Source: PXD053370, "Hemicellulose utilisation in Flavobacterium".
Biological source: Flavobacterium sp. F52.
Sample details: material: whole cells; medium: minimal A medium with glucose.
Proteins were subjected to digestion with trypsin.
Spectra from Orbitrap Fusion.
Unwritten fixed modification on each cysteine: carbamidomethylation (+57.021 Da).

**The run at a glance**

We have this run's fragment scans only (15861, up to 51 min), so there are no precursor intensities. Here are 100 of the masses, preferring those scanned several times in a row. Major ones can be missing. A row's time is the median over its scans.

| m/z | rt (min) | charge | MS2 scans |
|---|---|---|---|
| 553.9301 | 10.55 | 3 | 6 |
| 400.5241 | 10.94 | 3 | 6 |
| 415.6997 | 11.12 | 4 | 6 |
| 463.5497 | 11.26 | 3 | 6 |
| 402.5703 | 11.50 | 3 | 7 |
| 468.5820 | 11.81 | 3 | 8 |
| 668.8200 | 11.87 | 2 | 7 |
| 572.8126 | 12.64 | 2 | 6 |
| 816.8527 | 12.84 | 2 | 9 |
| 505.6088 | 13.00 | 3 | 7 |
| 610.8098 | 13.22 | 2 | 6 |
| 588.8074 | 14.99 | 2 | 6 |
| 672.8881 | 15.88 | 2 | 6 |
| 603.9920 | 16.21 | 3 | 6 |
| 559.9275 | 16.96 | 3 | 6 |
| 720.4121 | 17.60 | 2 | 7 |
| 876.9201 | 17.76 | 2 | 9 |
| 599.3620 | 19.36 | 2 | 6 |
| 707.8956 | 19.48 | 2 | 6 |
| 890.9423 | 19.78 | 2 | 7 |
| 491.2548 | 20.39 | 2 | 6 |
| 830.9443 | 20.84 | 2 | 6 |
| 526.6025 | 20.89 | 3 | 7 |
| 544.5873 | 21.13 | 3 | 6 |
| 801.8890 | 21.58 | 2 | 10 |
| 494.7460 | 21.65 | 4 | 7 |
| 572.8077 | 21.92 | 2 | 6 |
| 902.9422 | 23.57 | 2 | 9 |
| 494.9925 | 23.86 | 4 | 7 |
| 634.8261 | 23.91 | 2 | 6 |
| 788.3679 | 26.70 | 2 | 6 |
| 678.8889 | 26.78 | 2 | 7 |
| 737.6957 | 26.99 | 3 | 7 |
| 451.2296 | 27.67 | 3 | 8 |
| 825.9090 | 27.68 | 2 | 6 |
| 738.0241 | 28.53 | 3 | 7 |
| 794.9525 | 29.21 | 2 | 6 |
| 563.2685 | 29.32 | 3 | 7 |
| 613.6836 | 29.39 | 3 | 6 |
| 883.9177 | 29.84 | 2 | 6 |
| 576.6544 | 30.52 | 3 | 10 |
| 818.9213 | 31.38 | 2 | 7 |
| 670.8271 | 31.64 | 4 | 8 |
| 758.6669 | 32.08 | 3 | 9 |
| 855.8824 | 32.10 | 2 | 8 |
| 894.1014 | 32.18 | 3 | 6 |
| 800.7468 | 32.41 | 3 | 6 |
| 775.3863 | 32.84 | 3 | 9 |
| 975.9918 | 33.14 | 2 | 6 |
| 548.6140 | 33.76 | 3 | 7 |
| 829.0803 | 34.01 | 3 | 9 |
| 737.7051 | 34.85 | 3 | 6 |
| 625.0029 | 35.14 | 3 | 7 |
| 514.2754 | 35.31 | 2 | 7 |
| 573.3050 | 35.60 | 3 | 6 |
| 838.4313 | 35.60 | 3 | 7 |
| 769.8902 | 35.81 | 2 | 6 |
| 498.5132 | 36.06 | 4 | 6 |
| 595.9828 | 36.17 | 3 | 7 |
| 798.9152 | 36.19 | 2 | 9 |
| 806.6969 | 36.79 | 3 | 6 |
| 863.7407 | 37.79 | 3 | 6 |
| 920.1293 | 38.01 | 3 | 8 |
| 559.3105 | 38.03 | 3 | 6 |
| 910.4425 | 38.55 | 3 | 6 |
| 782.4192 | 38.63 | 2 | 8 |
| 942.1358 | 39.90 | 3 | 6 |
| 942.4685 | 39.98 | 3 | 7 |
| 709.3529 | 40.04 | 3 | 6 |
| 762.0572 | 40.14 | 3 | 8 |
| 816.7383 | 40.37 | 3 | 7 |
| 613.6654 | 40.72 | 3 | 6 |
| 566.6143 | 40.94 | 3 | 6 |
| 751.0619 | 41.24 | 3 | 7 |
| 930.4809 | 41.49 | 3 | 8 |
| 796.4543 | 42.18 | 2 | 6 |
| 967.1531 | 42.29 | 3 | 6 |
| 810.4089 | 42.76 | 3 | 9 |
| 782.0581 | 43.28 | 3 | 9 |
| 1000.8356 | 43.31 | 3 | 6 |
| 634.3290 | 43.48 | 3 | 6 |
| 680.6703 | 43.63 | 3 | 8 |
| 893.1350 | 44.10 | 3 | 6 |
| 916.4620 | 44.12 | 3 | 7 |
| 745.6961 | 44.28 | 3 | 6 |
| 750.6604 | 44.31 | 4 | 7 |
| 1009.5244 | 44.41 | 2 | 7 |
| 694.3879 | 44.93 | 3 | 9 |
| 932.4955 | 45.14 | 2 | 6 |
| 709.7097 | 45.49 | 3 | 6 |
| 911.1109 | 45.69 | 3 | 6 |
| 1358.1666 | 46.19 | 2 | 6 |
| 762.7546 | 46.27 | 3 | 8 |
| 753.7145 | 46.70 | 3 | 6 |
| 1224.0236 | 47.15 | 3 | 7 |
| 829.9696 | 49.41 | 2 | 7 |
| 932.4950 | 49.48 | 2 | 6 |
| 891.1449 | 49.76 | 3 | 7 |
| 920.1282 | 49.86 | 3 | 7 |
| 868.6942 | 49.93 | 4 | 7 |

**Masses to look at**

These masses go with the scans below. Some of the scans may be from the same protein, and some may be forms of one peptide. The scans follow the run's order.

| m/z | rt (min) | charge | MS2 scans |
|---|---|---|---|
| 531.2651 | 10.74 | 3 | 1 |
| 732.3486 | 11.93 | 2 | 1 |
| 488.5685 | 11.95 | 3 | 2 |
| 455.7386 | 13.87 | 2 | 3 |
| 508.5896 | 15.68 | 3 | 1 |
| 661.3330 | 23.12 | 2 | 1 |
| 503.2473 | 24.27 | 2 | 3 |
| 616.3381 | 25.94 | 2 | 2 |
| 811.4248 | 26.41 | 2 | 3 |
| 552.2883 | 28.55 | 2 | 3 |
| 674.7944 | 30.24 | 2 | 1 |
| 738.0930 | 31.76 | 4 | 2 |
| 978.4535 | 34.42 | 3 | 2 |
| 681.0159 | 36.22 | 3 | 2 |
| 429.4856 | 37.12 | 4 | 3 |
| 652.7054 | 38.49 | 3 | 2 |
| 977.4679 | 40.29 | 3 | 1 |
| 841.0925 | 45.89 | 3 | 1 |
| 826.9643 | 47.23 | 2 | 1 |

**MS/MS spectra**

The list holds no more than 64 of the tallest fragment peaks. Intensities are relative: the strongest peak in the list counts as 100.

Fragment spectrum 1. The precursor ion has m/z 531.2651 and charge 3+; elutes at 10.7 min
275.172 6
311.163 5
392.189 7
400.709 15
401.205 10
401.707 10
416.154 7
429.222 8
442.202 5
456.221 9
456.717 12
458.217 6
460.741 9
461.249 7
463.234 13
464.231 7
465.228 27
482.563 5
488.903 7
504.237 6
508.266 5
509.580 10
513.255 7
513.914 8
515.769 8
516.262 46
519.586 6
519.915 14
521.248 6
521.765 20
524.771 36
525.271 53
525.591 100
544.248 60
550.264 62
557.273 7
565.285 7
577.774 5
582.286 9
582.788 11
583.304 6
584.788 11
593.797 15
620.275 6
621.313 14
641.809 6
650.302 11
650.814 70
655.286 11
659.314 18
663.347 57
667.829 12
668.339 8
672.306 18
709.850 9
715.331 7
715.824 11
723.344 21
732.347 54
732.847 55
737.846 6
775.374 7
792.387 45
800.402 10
Fragment annotation:
  275.172 y2 +QK
  463.234 y4 +GM
  550.264 y5 +S
  663.347 y6 +L
  792.387 y7 +E
  460.741 y8^2 +K
  524.771 y9^2 +Q
  582.286 y10^2 +D
  650.814 y11^2 +H
  732.347 y12^2 +Y
  429.222 b3 +KYH
  544.248 b4 +D
  672.306 b5 +Q
  800.402 b6 +K
  400.709 b6^2
  465.228 b7^2 +E
  521.765 b8^2 +L
  565.285 b9^2 +S
  593.797 b10^2 +G
  659.314 b11^2 +M
  723.344 b12^2 +Q
  775.374 y7-NH3
  515.769 y9-H2O^2
  516.262 y9-NH3^2
  641.809 y11-H2O^2
  655.286 b5-NH3
  392.189 b6-NH3^2
  456.221 b7-H2O^2
  456.717 b7-NH3^2
  513.255 b8-NH3^2
  584.788 b10-H2O^2
  650.302 b11-H2O^2
  525.271 prec-H2O^3
  525.591 prec-NH3^3
  416.154 int. YHD
  582.788 y10^2 M+1
  732.847 y12^2 M+1
Best candidate: KYHDQKELSGMQK
Conf.: 0.99

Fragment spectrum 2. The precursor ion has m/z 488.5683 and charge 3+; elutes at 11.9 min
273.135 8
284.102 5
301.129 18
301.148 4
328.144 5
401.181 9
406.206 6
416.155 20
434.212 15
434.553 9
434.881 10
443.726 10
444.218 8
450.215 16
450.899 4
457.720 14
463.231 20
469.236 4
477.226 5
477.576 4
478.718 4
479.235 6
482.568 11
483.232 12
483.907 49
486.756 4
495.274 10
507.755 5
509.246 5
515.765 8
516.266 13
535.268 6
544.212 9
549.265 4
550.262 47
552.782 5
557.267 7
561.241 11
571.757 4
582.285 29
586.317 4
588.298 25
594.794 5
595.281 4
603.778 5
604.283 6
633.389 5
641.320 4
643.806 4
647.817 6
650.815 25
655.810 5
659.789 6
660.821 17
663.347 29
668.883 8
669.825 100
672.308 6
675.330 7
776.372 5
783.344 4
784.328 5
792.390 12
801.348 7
Against scan 1, this peptide measures about 128.09 Da lighter. Shared peaks include scan 1's y4, y5, y6, y7, y10^2 and y11^2. Moved by the same mass, divided by the ion's charge: scan 1's b3 to 301.129 (b2 here), b4 to 416.155 (b3 here), b5 to 544.212 (b4 here), b6 to 672.308 (b5 here), b7^2 to 401.181 (b6^2 here).
Fragment annotation:
  406.206 y3 +MQK
  463.231 y4 +G
  550.262 y5 +S
  663.347 y6 +L
  792.390 y7 +E
  582.285 y10^2 +DQK
  650.815 y11^2 +H
  434.212 y11^3
  301.129 b2 +YH
  416.155 b3 +D
  544.212 b4 +Q
  672.308 b5 +K
  801.348 b6 +E
  401.181 b6^2
  457.720 b7^2 +L
  515.765 y9-H2O^2
  516.266 y9-NH3^2
  328.144 b5-NH3^2
  783.344 b6-H2O
  784.328 b6-NH3
  273.135 a2
  482.568 prec-H2O^3
  509.246 int. HDQK
Best candidate: YHDQKELSGMQK
Conf.: 0.99

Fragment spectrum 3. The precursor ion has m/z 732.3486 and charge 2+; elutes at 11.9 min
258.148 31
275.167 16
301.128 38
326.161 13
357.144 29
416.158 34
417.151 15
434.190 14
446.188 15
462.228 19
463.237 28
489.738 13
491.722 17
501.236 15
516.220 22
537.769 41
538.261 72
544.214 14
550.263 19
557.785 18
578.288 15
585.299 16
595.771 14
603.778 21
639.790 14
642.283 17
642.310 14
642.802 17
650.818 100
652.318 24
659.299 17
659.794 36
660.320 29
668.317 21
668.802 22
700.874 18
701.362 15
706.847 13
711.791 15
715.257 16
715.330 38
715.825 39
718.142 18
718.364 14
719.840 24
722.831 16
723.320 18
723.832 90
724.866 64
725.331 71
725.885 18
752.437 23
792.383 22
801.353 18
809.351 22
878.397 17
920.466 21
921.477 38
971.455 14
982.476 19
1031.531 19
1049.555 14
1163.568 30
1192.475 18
Same neutral mass as scan 2, in a different charge state and at about the same time. Recurring here: that scan's b2, b3, b4, b6, y4, y5, y7 and y11^2.
Fragment annotation:
  275.167 y2 +QK
  463.237 y4 +GM
  550.263 y5 +S
  792.383 y7 +EL
  1163.568 y10 +DQK
  650.818 y11^2 +H
  301.128 b2 +YH
  416.158 b3 +D
  544.214 b4 +Q
  801.353 b6 +KE
  501.236 b8^2 +LS
  659.299 b11^2 +GMQ
  258.148 y2-NH3
  1031.531 y9-NH3
  642.310 y11-NH3^2
  516.220 a4
  723.832 prec-NH3^2
Best candidate: YHDQKELSGMQK
Conf.: 0.99

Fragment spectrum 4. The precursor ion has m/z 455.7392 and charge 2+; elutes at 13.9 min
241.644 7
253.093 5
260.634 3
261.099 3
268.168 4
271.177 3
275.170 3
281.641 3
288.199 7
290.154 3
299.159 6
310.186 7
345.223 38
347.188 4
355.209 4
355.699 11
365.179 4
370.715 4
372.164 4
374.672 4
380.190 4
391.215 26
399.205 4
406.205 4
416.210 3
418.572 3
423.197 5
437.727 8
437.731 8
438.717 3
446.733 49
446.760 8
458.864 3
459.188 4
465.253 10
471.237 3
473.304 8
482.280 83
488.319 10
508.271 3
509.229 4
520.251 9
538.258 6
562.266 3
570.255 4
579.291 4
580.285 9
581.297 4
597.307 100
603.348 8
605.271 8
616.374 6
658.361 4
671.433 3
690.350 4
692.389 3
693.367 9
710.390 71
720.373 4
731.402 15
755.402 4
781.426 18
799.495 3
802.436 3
Fragment annotation:
  288.199 y2 +LR
  345.223 y3 +G
  482.280 y4 +H
  241.644 y4^2
  597.307 y5 +D
  299.159 y5^2
  710.390 y6 +L
  355.699 y6^2
  781.426 y7 +A
  391.215 y7^2
  271.177 y2-NH3
  465.253 y4-NH3
  579.291 y5-H2O
  580.285 y5-NH3
  290.154 y5-H2O^2
  693.367 y6-NH3
  347.188 y6-NH3^2
  446.733 prec-H2O^2
  253.093 int. DH
  423.197 int. LDHG
Best candidate: EALDHGLR
Conf.: 0.85
Other contenders: EAIDHGLR - 0.15
I/L variants: identical fragment masses.

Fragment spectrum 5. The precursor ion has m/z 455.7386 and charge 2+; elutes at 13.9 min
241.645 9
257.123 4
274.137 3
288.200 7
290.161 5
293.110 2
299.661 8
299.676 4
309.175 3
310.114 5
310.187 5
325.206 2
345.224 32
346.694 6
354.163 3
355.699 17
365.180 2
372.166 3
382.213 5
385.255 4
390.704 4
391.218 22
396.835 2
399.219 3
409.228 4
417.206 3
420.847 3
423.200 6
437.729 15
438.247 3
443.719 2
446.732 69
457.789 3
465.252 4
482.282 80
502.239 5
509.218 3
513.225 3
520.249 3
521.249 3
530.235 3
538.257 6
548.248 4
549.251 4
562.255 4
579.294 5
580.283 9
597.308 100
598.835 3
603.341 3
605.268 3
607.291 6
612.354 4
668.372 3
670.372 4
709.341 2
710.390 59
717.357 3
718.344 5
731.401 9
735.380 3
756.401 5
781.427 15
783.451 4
Same precursor as scan 4 and at about the same time. The peaks in common include that scan's y3, y4, y4^2, y5, y6, y6^2, y7 and y7^2.
Fragment annotation:
  288.200 y2 +LR
  345.224 y3 +G
  482.282 y4 +H
  241.645 y4^2
  597.308 y5 +D
  710.390 y6 +L
  355.699 y6^2
  781.427 y7 +A
  391.218 y7^2
  465.252 y4-NH3
  579.294 y5-H2O
  580.283 y5-NH3
  346.694 y6-H2O^2
  382.213 y7-H2O^2
  548.248 b5-H2O
  605.268 b6-H2O
  718.344 b7-H2O
  446.732 prec-H2O^2
  310.114 int. DHG
  423.200 int. LDHG
Best candidate: EALDHGLR
Conf.: 0.85
Other contenders: EAIDHGLR - 0.15
I/L variants: identical fragment masses.

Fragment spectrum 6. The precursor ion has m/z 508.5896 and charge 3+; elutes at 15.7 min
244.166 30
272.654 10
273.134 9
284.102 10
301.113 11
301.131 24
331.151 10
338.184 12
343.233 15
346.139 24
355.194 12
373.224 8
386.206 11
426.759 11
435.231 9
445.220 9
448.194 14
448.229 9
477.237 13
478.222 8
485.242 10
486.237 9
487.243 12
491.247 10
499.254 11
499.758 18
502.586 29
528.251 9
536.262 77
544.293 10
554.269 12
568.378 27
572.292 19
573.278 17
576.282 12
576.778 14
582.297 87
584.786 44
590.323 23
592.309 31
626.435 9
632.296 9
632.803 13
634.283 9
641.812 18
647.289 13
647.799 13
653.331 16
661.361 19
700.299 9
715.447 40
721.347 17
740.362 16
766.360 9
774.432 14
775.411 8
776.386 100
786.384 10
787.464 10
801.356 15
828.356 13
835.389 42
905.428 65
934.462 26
Fragment annotation:
  244.166 y2 +PK
  592.309 y5 +GYQ
  721.347 y6 +E
  835.389 y7 +N
  934.462 y8 +V
  536.262 y9^2 +H
  584.786 y10^2 +P
  641.812 y11^2 +N
  576.778 b10^2
  355.194 y3-NH3
  576.282 y10-NH3^2
  632.803 y11-H2O^2
  338.184 b3-H2O
  435.231 b4-H2O
  572.292 b5-H2O
  573.278 b5-NH3
  786.384 b7-NH3
  486.237 b9-H2O^2
  632.296 b11-NH3^2
  502.586 prec-H2O^3
  301.113 int. NEG
  448.229 int. NPHV
Best candidate: QINPHVNEGYQPK
Conf.: 0.99

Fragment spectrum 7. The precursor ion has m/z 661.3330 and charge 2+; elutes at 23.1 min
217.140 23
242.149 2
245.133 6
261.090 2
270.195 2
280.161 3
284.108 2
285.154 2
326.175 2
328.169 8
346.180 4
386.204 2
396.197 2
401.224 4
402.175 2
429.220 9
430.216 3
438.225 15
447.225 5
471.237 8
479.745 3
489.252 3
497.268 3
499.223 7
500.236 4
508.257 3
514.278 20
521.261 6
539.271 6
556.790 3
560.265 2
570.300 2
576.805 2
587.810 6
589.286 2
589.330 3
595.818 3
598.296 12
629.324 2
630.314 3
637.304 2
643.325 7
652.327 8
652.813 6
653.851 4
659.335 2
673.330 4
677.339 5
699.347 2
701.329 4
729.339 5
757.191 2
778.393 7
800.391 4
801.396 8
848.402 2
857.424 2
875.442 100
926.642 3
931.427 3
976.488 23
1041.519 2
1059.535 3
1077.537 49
Fragment annotation:
  514.278 y4
  677.339 y5 +Y
  778.393 y6 +T
  875.442 y7 +P
  438.225 y7^2
  976.488 y8 +T
  1077.537 y9 +T
  539.271 y9^2
  595.818 y10^2 +I
  245.133 b2 +MI
  346.180 b3 +T
  447.225 b4 +T
  857.424 y7-H2O
  479.745 y8-H2O^2
  1059.535 y9-H2O
  328.169 b3-H2O
  429.220 b4-H2O
  217.140 a2
  652.327 prec-H2O^2
  652.813 prec-NH3^2
  402.175 int. TYH
  598.296 int. PTYHV
  729.339 int. PTYHVM
Best candidate: MITTPTYHVMK
Conf.: 0.99

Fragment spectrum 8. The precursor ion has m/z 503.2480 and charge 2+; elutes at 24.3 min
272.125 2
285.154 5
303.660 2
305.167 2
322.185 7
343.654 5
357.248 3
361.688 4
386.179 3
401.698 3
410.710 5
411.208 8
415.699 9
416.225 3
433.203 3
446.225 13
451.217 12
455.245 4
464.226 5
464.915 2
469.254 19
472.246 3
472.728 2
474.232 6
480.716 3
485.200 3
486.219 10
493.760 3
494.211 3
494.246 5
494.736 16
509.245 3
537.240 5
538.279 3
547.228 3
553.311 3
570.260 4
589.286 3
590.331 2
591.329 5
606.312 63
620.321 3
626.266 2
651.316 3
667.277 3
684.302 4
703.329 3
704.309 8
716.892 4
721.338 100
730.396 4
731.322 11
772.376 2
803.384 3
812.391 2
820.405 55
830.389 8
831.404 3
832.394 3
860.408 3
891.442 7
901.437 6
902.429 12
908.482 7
Fragment annotation:
  322.185 y2 +FR
  469.254 y3 +F
  606.312 y4 +H
  303.660 y4^2
  721.338 y5 +D
  820.405 y6 +V
  410.710 y6^2
  891.442 y7 +A
  446.225 y7^2
  285.154 b3 +NAV
  537.240 b5 +DH
  684.302 b6 +F
  589.286 y4-NH3
  703.329 y5-H2O
  704.309 y5-NH3
  803.384 y6-NH3
  401.698 y6-H2O^2
  667.277 b6-NH3
  509.245 a5
  494.246 prec-H2O^2
  494.736 prec-NH3^2
  547.228 int. DHFF
Best candidate: NAVDHFFR
Conf.: 0.99

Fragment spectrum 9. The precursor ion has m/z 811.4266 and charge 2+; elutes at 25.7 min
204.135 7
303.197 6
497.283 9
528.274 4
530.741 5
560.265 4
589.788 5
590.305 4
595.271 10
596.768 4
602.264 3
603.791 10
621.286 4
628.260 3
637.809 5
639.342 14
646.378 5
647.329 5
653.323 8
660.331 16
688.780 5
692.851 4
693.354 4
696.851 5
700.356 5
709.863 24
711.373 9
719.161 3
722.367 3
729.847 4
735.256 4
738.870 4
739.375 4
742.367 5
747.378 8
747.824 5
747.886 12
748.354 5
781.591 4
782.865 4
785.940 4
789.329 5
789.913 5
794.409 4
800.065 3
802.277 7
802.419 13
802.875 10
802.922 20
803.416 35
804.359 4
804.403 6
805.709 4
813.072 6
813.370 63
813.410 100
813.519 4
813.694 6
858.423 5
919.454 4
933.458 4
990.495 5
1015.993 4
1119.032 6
Fragment annotation:
  204.135 y2 +GK
  303.197 y3 +V
  639.342 y11^2
  696.851 y12^2 +D
  747.378 y13^2 +T
  858.423 b7
  560.265 b9^2 +FN
  603.791 b10^2 +S
  660.331 b11^2 +I
  709.863 b12^2 +V
  738.870 y13-NH3^2
  711.373 b6-H2O
  595.271 b10-NH3^2
  729.847 b13-NH3^2
  802.419 prec-H2O^2
  802.922 prec-NH3^2
  739.375 y13-NH3^2 M+1
  747.886 y13^2 M+1
Best candidate: KTDDRLEFNSIVGK
Conf.: 0.99

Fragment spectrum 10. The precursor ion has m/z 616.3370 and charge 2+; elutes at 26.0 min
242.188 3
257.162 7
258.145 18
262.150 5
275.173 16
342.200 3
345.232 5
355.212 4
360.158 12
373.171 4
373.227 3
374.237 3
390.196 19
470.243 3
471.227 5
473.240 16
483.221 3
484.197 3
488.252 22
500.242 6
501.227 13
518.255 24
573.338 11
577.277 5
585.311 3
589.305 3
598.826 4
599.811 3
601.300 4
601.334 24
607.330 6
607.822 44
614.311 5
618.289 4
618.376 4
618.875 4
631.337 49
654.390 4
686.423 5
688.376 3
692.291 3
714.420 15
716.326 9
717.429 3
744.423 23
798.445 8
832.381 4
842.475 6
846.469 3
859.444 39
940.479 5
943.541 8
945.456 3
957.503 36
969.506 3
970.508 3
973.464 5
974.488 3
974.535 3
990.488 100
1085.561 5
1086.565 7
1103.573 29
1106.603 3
Fragment annotation:
  275.173 y2 +QK
  390.196 y3 +D
  518.255 y4 +Q
  631.337 y5 +L
  744.423 y6 +I
  859.444 y7 +D
  990.488 y8 +M
  1103.573 y9 +I
  242.188 b2 +KI
  373.227 b3 +M
  488.252 b4 +D
  601.334 b5 +I
  714.420 b6 +L
  842.475 b7 +Q
  957.503 b8 +D
  1085.561 b9 +Q
  257.162 y2-H2O
  258.145 y2-NH3
  373.171 y3-NH3
  500.242 y4-H2O
  501.227 y4-NH3
  614.311 y5-NH3
  973.464 y8-NH3
  355.212 b3-H2O
  470.243 b4-H2O
  471.227 b4-NH3
  940.479 b8-NH3
  345.232 a3
  573.338 a5
  686.423 a6
  607.330 prec-H2O^2
  607.822 prec-NH3^2
  342.200 int. DIL
  360.158 int. IMD
  473.240 int. IMDI
  1086.565 b9 M+1
Best candidate: KIMDILQDQK
Conf.: 0.99

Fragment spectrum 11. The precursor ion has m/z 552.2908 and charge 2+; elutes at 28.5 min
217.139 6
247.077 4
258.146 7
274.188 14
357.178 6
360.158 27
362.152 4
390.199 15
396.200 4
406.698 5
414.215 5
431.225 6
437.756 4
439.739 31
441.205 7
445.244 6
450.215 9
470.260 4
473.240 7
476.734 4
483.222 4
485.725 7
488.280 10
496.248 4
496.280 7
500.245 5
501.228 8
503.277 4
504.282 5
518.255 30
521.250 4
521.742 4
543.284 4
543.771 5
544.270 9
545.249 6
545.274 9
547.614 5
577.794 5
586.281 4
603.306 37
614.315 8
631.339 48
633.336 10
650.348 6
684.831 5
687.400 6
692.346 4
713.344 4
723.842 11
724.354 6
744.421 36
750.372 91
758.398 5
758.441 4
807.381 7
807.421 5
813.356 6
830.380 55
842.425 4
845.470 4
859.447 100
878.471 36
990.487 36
Relative to scan 10, the neutral mass is about 128.09 Da lighter. Shared peaks include that scan's y3, y4, y5, y6, y7 and y8. Shifted by that mass: scan 10's b4 to 360.158 (b3 here), b5 to 473.240 (b4 here).
Fragment annotation:
  390.199 y3 +DQK
  518.255 y4 +Q
  631.339 y5 +L
  744.421 y6 +I
  859.447 y7 +D
  990.487 y8 +M
  360.158 b3 +IMD
  473.240 b4 +I
  258.146 y2-NH3
  500.245 y4-H2O
  501.228 y4-NH3
  614.315 y5-NH3
  842.425 y7-NH3
  217.139 a2
  445.244 a4
  543.284 prec-H2O^2
  543.771 prec-NH3^2
  357.178 int. LQD
  470.260 int. DILQ
Best candidate: IMDILQDQK
Conf.: 0.99

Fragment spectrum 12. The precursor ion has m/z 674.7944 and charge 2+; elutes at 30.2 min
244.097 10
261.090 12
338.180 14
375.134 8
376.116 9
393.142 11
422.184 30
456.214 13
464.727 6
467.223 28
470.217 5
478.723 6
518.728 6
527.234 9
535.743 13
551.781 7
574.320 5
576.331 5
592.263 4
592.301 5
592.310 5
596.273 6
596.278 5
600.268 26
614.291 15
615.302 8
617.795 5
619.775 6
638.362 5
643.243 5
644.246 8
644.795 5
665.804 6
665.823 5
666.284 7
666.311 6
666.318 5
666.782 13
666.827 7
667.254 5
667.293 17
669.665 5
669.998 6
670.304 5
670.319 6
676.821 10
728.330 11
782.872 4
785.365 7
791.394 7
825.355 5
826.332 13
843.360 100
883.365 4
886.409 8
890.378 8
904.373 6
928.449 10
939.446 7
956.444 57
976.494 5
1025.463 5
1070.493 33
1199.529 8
Fragment annotation:
  393.142 y3 +NEM
  338.180 b3 +SLH
  467.223 b4 +E
  614.291 b5 +F
  728.330 b6 +N
  843.360 b7 +D
  422.184 b7^2
  956.444 b8 +L
  478.723 b8^2
  1070.493 b9 +N
  535.743 b9^2
  1199.529 b10 +E
  600.268 b10^2
  261.090 y2-H2O
  375.134 y3-H2O
  376.116 y3-NH3
  596.278 b5-H2O
  825.355 b7-H2O
  826.332 b7-NH3
  470.217 b8-NH3^2
  527.234 b9-NH3^2
  928.449 a8
  666.284 prec-NH3^2
Best candidate: SLHEFNDLNEM
Conf.: 0.99

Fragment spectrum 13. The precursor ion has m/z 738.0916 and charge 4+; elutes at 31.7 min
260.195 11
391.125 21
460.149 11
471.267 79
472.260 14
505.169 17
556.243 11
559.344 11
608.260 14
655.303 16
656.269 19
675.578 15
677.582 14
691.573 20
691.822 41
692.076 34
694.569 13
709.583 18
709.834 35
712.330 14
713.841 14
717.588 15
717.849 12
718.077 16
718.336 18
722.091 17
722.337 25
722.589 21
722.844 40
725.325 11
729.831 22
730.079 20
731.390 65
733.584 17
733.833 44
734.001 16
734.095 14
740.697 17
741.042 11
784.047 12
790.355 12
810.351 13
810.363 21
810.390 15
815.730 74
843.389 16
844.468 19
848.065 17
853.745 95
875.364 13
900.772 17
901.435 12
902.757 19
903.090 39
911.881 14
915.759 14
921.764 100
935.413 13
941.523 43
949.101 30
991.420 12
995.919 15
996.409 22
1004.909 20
Fragment annotation:
  260.195 y2 +LK
  559.344 y5 +VAE
  731.390 y7 +GD
  844.468 y8 +L
  941.523 y9 +P
  471.267 y9^2
  815.730 y23^3
  853.745 y24^3 +N
  902.757 y25^3 +M[Oxidation]
  921.764 y26^3 +G
  691.573 y26^4
  391.125 b4
  505.169 b5 +N
  1004.909 b19^2
  996.409 b19-NH3^2
  722.091 prec-CH4SO^4
  733.584 prec-H2O^4
  733.833 prec-NH3^4
  691.822 y26^4 M+1
  692.076 y26^4 M+2
  722.337 prec-CH4SO^4 M+1
  722.589 prec-CH4SO^4 M+2
  722.844 prec-CH4SO^4 M+3
  903.090 y25^3 M+1
Best candidate: DAGM[Oxidation]NPEDVDHINTHGTSTPLGDVAELK
Conf.: 0.90

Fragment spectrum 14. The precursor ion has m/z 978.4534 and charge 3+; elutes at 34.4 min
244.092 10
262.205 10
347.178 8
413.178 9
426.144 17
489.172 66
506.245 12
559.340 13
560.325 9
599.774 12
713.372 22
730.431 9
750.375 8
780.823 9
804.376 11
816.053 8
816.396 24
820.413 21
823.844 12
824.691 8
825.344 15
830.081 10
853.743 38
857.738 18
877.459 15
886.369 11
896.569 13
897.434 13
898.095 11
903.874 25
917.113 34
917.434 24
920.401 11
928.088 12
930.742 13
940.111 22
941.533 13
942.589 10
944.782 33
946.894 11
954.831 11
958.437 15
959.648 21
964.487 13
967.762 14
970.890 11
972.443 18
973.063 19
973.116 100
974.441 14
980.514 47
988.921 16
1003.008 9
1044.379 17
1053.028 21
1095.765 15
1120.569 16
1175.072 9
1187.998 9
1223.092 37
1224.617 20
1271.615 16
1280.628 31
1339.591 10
Compared with scan 13, the neutral mass is about 16.00 Da lighter. Shared peaks include scan 13's y5 and y9. Shifted by that mass: scan 13's b5 to 489.172.
Fragment annotation:
  559.340 y5
  941.533 y9
  820.413 y16^2
  1003.008 y19^2 +DHI
  1223.092 y23^2
  940.111 y27^3
  244.092 b3 +DAG
  489.172 b5 +MN
  1044.379 b10
  823.844 b15^2
  1187.998 b23^2
  713.372 y7-H2O
  1271.615 y24-NH3^2
  972.443 prec-H2O^3
Best candidate: DAGMNPEDVDHINTHGTSTPLGDVAELK
Conf.: 0.90

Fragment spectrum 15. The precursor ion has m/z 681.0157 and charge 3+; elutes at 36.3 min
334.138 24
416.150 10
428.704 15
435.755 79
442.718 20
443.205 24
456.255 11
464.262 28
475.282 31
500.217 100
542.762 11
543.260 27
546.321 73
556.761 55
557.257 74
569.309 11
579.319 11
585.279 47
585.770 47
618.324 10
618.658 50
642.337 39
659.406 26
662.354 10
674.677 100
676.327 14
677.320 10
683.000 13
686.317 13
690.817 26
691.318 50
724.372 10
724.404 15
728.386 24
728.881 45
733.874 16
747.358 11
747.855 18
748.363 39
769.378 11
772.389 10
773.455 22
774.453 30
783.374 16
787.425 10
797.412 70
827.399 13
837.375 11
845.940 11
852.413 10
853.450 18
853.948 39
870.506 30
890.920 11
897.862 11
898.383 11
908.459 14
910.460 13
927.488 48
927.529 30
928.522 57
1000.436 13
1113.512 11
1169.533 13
Fragment annotation:
  475.282 y4
  546.321 y5 +A
  334.138 b3 +EGF
  845.940 y16-NH3^2
Best candidate: EGFTIAMEGLDAIFAEKAK
Conf.: 0.50
Another precursor seems to contribute: DAFLHYHDLGPNLASQLK/3 at m/z 680.35, with y6 659.406, y7 773.455, y8 870.506, y9 927.529, b10 1169.533

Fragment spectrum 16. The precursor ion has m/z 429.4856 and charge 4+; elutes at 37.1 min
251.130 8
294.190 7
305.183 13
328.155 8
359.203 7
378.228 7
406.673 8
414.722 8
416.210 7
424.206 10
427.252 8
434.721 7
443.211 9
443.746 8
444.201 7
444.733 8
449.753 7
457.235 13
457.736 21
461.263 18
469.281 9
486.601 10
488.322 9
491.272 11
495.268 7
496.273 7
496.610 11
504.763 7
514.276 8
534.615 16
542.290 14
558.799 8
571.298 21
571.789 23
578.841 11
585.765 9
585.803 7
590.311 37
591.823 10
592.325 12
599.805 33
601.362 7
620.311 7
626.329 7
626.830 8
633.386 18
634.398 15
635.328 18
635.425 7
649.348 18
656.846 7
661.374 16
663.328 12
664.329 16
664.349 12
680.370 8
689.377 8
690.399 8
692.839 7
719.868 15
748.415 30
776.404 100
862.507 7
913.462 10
Fragment annotation:
  305.183 y3 +SAK
  461.263 y5 +GV
  590.311 y6 +E
  689.377 y7 +V
  592.325 y11^2
  496.273 y13^3 +FR
  534.615 y14^3 +D
  776.404 b6
  661.374 y12-H2O^2
  514.276 b4-H2O
  495.268 int. PFIH
  496.610 y13^3 M+1
Best candidate: IDFRPFIHVEGVSAK
Conf.: 0.98

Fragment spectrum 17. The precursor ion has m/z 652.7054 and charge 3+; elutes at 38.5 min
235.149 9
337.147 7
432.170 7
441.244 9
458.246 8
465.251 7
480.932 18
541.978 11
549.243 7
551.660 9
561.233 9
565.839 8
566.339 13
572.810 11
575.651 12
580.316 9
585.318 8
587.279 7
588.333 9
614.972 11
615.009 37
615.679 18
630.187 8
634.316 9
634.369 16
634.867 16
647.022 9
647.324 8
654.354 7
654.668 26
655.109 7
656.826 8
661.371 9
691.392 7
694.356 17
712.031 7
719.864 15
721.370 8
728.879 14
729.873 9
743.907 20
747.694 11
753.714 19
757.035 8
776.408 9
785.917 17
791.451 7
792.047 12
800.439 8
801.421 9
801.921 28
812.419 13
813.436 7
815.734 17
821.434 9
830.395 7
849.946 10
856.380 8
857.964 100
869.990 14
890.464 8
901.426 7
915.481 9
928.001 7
Fragment annotation:
  743.907 y13^2
  801.421 y14^2 +D
  857.964 y15^2 +I
  615.009 y16^3 +K
  565.839 b9^2
  634.369 b10^2 +H
  869.990 b15^2
  661.371 y12-H2O^2
  647.022 prec-NH3^3
  634.867 b10^2 M+1
Best candidate: IKIDFRPFIHVEGVSAK
Conf.: 0.90

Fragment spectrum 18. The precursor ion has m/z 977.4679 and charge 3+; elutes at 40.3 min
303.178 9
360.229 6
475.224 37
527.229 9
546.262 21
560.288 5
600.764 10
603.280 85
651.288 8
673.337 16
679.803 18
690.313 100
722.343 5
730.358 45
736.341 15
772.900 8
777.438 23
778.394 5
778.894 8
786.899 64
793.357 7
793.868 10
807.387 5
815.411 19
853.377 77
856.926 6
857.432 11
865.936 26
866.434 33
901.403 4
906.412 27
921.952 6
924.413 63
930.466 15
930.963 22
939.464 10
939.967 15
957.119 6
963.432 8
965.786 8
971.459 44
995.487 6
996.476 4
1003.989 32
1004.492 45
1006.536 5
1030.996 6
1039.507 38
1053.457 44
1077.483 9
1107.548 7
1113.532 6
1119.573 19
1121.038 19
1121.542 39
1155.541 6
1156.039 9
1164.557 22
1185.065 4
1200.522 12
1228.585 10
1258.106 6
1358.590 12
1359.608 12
Fragment annotation: -
Best candidate: no reliable match

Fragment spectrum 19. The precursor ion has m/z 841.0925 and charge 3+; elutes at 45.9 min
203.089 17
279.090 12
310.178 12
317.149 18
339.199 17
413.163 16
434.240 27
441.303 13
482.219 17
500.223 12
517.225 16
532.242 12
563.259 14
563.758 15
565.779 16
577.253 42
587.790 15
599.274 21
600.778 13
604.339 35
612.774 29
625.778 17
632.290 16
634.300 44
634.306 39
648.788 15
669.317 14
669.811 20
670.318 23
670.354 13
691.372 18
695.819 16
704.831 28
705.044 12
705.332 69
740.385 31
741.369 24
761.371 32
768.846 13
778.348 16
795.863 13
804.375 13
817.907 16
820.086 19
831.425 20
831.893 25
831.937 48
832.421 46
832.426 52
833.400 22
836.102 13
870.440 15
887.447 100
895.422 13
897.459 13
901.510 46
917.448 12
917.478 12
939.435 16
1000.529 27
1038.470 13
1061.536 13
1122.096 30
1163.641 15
Fragment annotation:
  740.385 y6
  887.447 y7 +F
  1000.529 y8 +L
  1122.096 y20^2
  577.253 b10^2
  669.317 b12^2 +IA
  704.831 b13^2 +A
  761.371 b14^2 +I
  817.907 b15^2 +L
  695.819 b13-H2O^2
Best candidate: M[Oxidation]MPYSDKGNLIAAILFYESTLK
Conf.: 0.55
Other contenders: MM[Oxidation]PYSDKGNLIAAILFYESTLK - 0.30
These differ only in where the modification sits.

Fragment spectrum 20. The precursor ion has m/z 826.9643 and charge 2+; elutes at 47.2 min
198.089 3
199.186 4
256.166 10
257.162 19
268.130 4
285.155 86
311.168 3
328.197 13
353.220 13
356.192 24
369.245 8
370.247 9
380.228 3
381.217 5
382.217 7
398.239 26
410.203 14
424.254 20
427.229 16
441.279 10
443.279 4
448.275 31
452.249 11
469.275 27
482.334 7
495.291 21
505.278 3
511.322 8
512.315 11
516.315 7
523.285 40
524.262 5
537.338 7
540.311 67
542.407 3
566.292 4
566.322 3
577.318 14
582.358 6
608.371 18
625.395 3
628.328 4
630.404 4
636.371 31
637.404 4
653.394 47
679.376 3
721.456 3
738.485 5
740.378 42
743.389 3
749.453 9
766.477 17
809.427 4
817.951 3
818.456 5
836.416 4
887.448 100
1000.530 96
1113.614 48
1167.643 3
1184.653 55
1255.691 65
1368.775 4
Fragment annotation:
  448.275 y4
  577.318 y5 +E
  740.378 y6 +Y
  887.448 y7 +F
  1000.530 y8 +L
  1113.614 y9 +I
  1184.653 y10 +A
  1255.691 y11 +A
  1368.775 y12 +I
  285.155 b3 +GNL
  398.239 b4 +I
  469.275 b5 +A
  540.311 b6 +A
  653.394 b7 +I
  766.477 b8 +L
  268.130 b3-NH3
  380.228 b4-H2O
  381.217 b4-NH3
  452.249 b5-NH3
  523.285 b6-NH3
  636.371 b7-NH3
  749.453 b8-NH3
  257.162 a3
  441.279 a5
  512.315 a6
  738.485 a8
  817.951 prec-H2O^2
  818.456 prec-NH3^2
  256.166 int. IAA
  369.245 int. LIAA
Best candidate: GNLIAAILFYESTLK
Conf.: 0.98

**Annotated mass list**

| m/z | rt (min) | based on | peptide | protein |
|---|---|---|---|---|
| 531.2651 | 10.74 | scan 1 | KYHDQKELSGMQK | Uncharacterized protein (A0A1G5C2L7) |
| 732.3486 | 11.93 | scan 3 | YHDQKELSGMQK | Uncharacterized protein (A0A1G5C2L7) |
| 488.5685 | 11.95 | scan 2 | YHDQKELSGMQK | Uncharacterized protein (A0A1G5C2L7) |
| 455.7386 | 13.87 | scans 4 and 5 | EALDHGLR | Uroporphyrinogen-III synthase (A0A1G5K631) |
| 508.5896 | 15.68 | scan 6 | QINPHVNEGYQPK | - |
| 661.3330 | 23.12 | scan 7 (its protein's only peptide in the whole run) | MITTPTYHVMK | non-reducing end alpha-L-arabinofuranosidase (A0A444W2F0) (rests on one peptide) |
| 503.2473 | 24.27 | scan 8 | NAVDHFFR | Uroporphyrinogen-III synthase (A0A1G5K631) |
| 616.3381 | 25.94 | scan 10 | KIMDILQDQK | Biopolymer transport protein (A0A444VZX2) |
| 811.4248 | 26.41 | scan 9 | KTDDRLEFNSIVGK | - |
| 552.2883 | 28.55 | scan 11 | IMDILQDQK | Biopolymer transport protein (A0A444VZX2) |
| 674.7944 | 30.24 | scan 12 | SLHEFNDLNEM | Uncharacterized protein (A0A1G5C2L7) |
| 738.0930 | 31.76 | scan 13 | DAGM[Oxidation]NPEDVDHINTHGTSTPLGDVAELK | - |
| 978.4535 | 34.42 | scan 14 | DAGMNPEDVDHINTHGTSTPLGDVAELK | - |
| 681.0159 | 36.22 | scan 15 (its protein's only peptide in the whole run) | EGFTIAMEGLDAIFAEKAK (only a guess) | Activator of Hsp90 ATPase homologue 1/2-like C-terminal domain-containing protein (A0AAC9CZ16), if the peptide is right (rests on one peptide) |
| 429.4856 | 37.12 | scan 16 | IDFRPFIHVEGVSAK | Uroporphyrinogen-III synthase (A0A1G5K631) |
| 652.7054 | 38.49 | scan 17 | IKIDFRPFIHVEGVSAK | Uroporphyrinogen-III synthase (A0A1G5K631) |
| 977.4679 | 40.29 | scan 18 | unlabelled | - |
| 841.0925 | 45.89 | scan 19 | M[Oxidation]MPYSDKGNLIAAILFYESTLK (site uncertain) | Uncharacterized protein (A0A1G5C2L7) |
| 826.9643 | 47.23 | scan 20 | GNLIAAILFYESTLK | Uncharacterized protein (A0A1G5C2L7) |

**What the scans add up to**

- Scans 1, 2, 3, 12, 19 and 20: 5 peptides of Uncharacterized protein (BB050_01623, A0A1G5C2L7, Flavobacterium anhuiense). These scans cover residues 39-51 and 118-150 of its 150 residues.
- Scans 4, 5, 8, 16 and 17: 4 peptides of Uroporphyrinogen-III synthase (BB050_01962, A0A1G5K631, Flavobacterium anhuiense). These scans cover residues 29-45, 66-73 and 214-221 of its 249 residues.
- Scans 10 and 11: 2 peptides of Biopolymer transport protein (NU08_1498, A0A444VZX2, Flavobacterium anhuiense). These scans cover residues 179-188 of its 203 residues.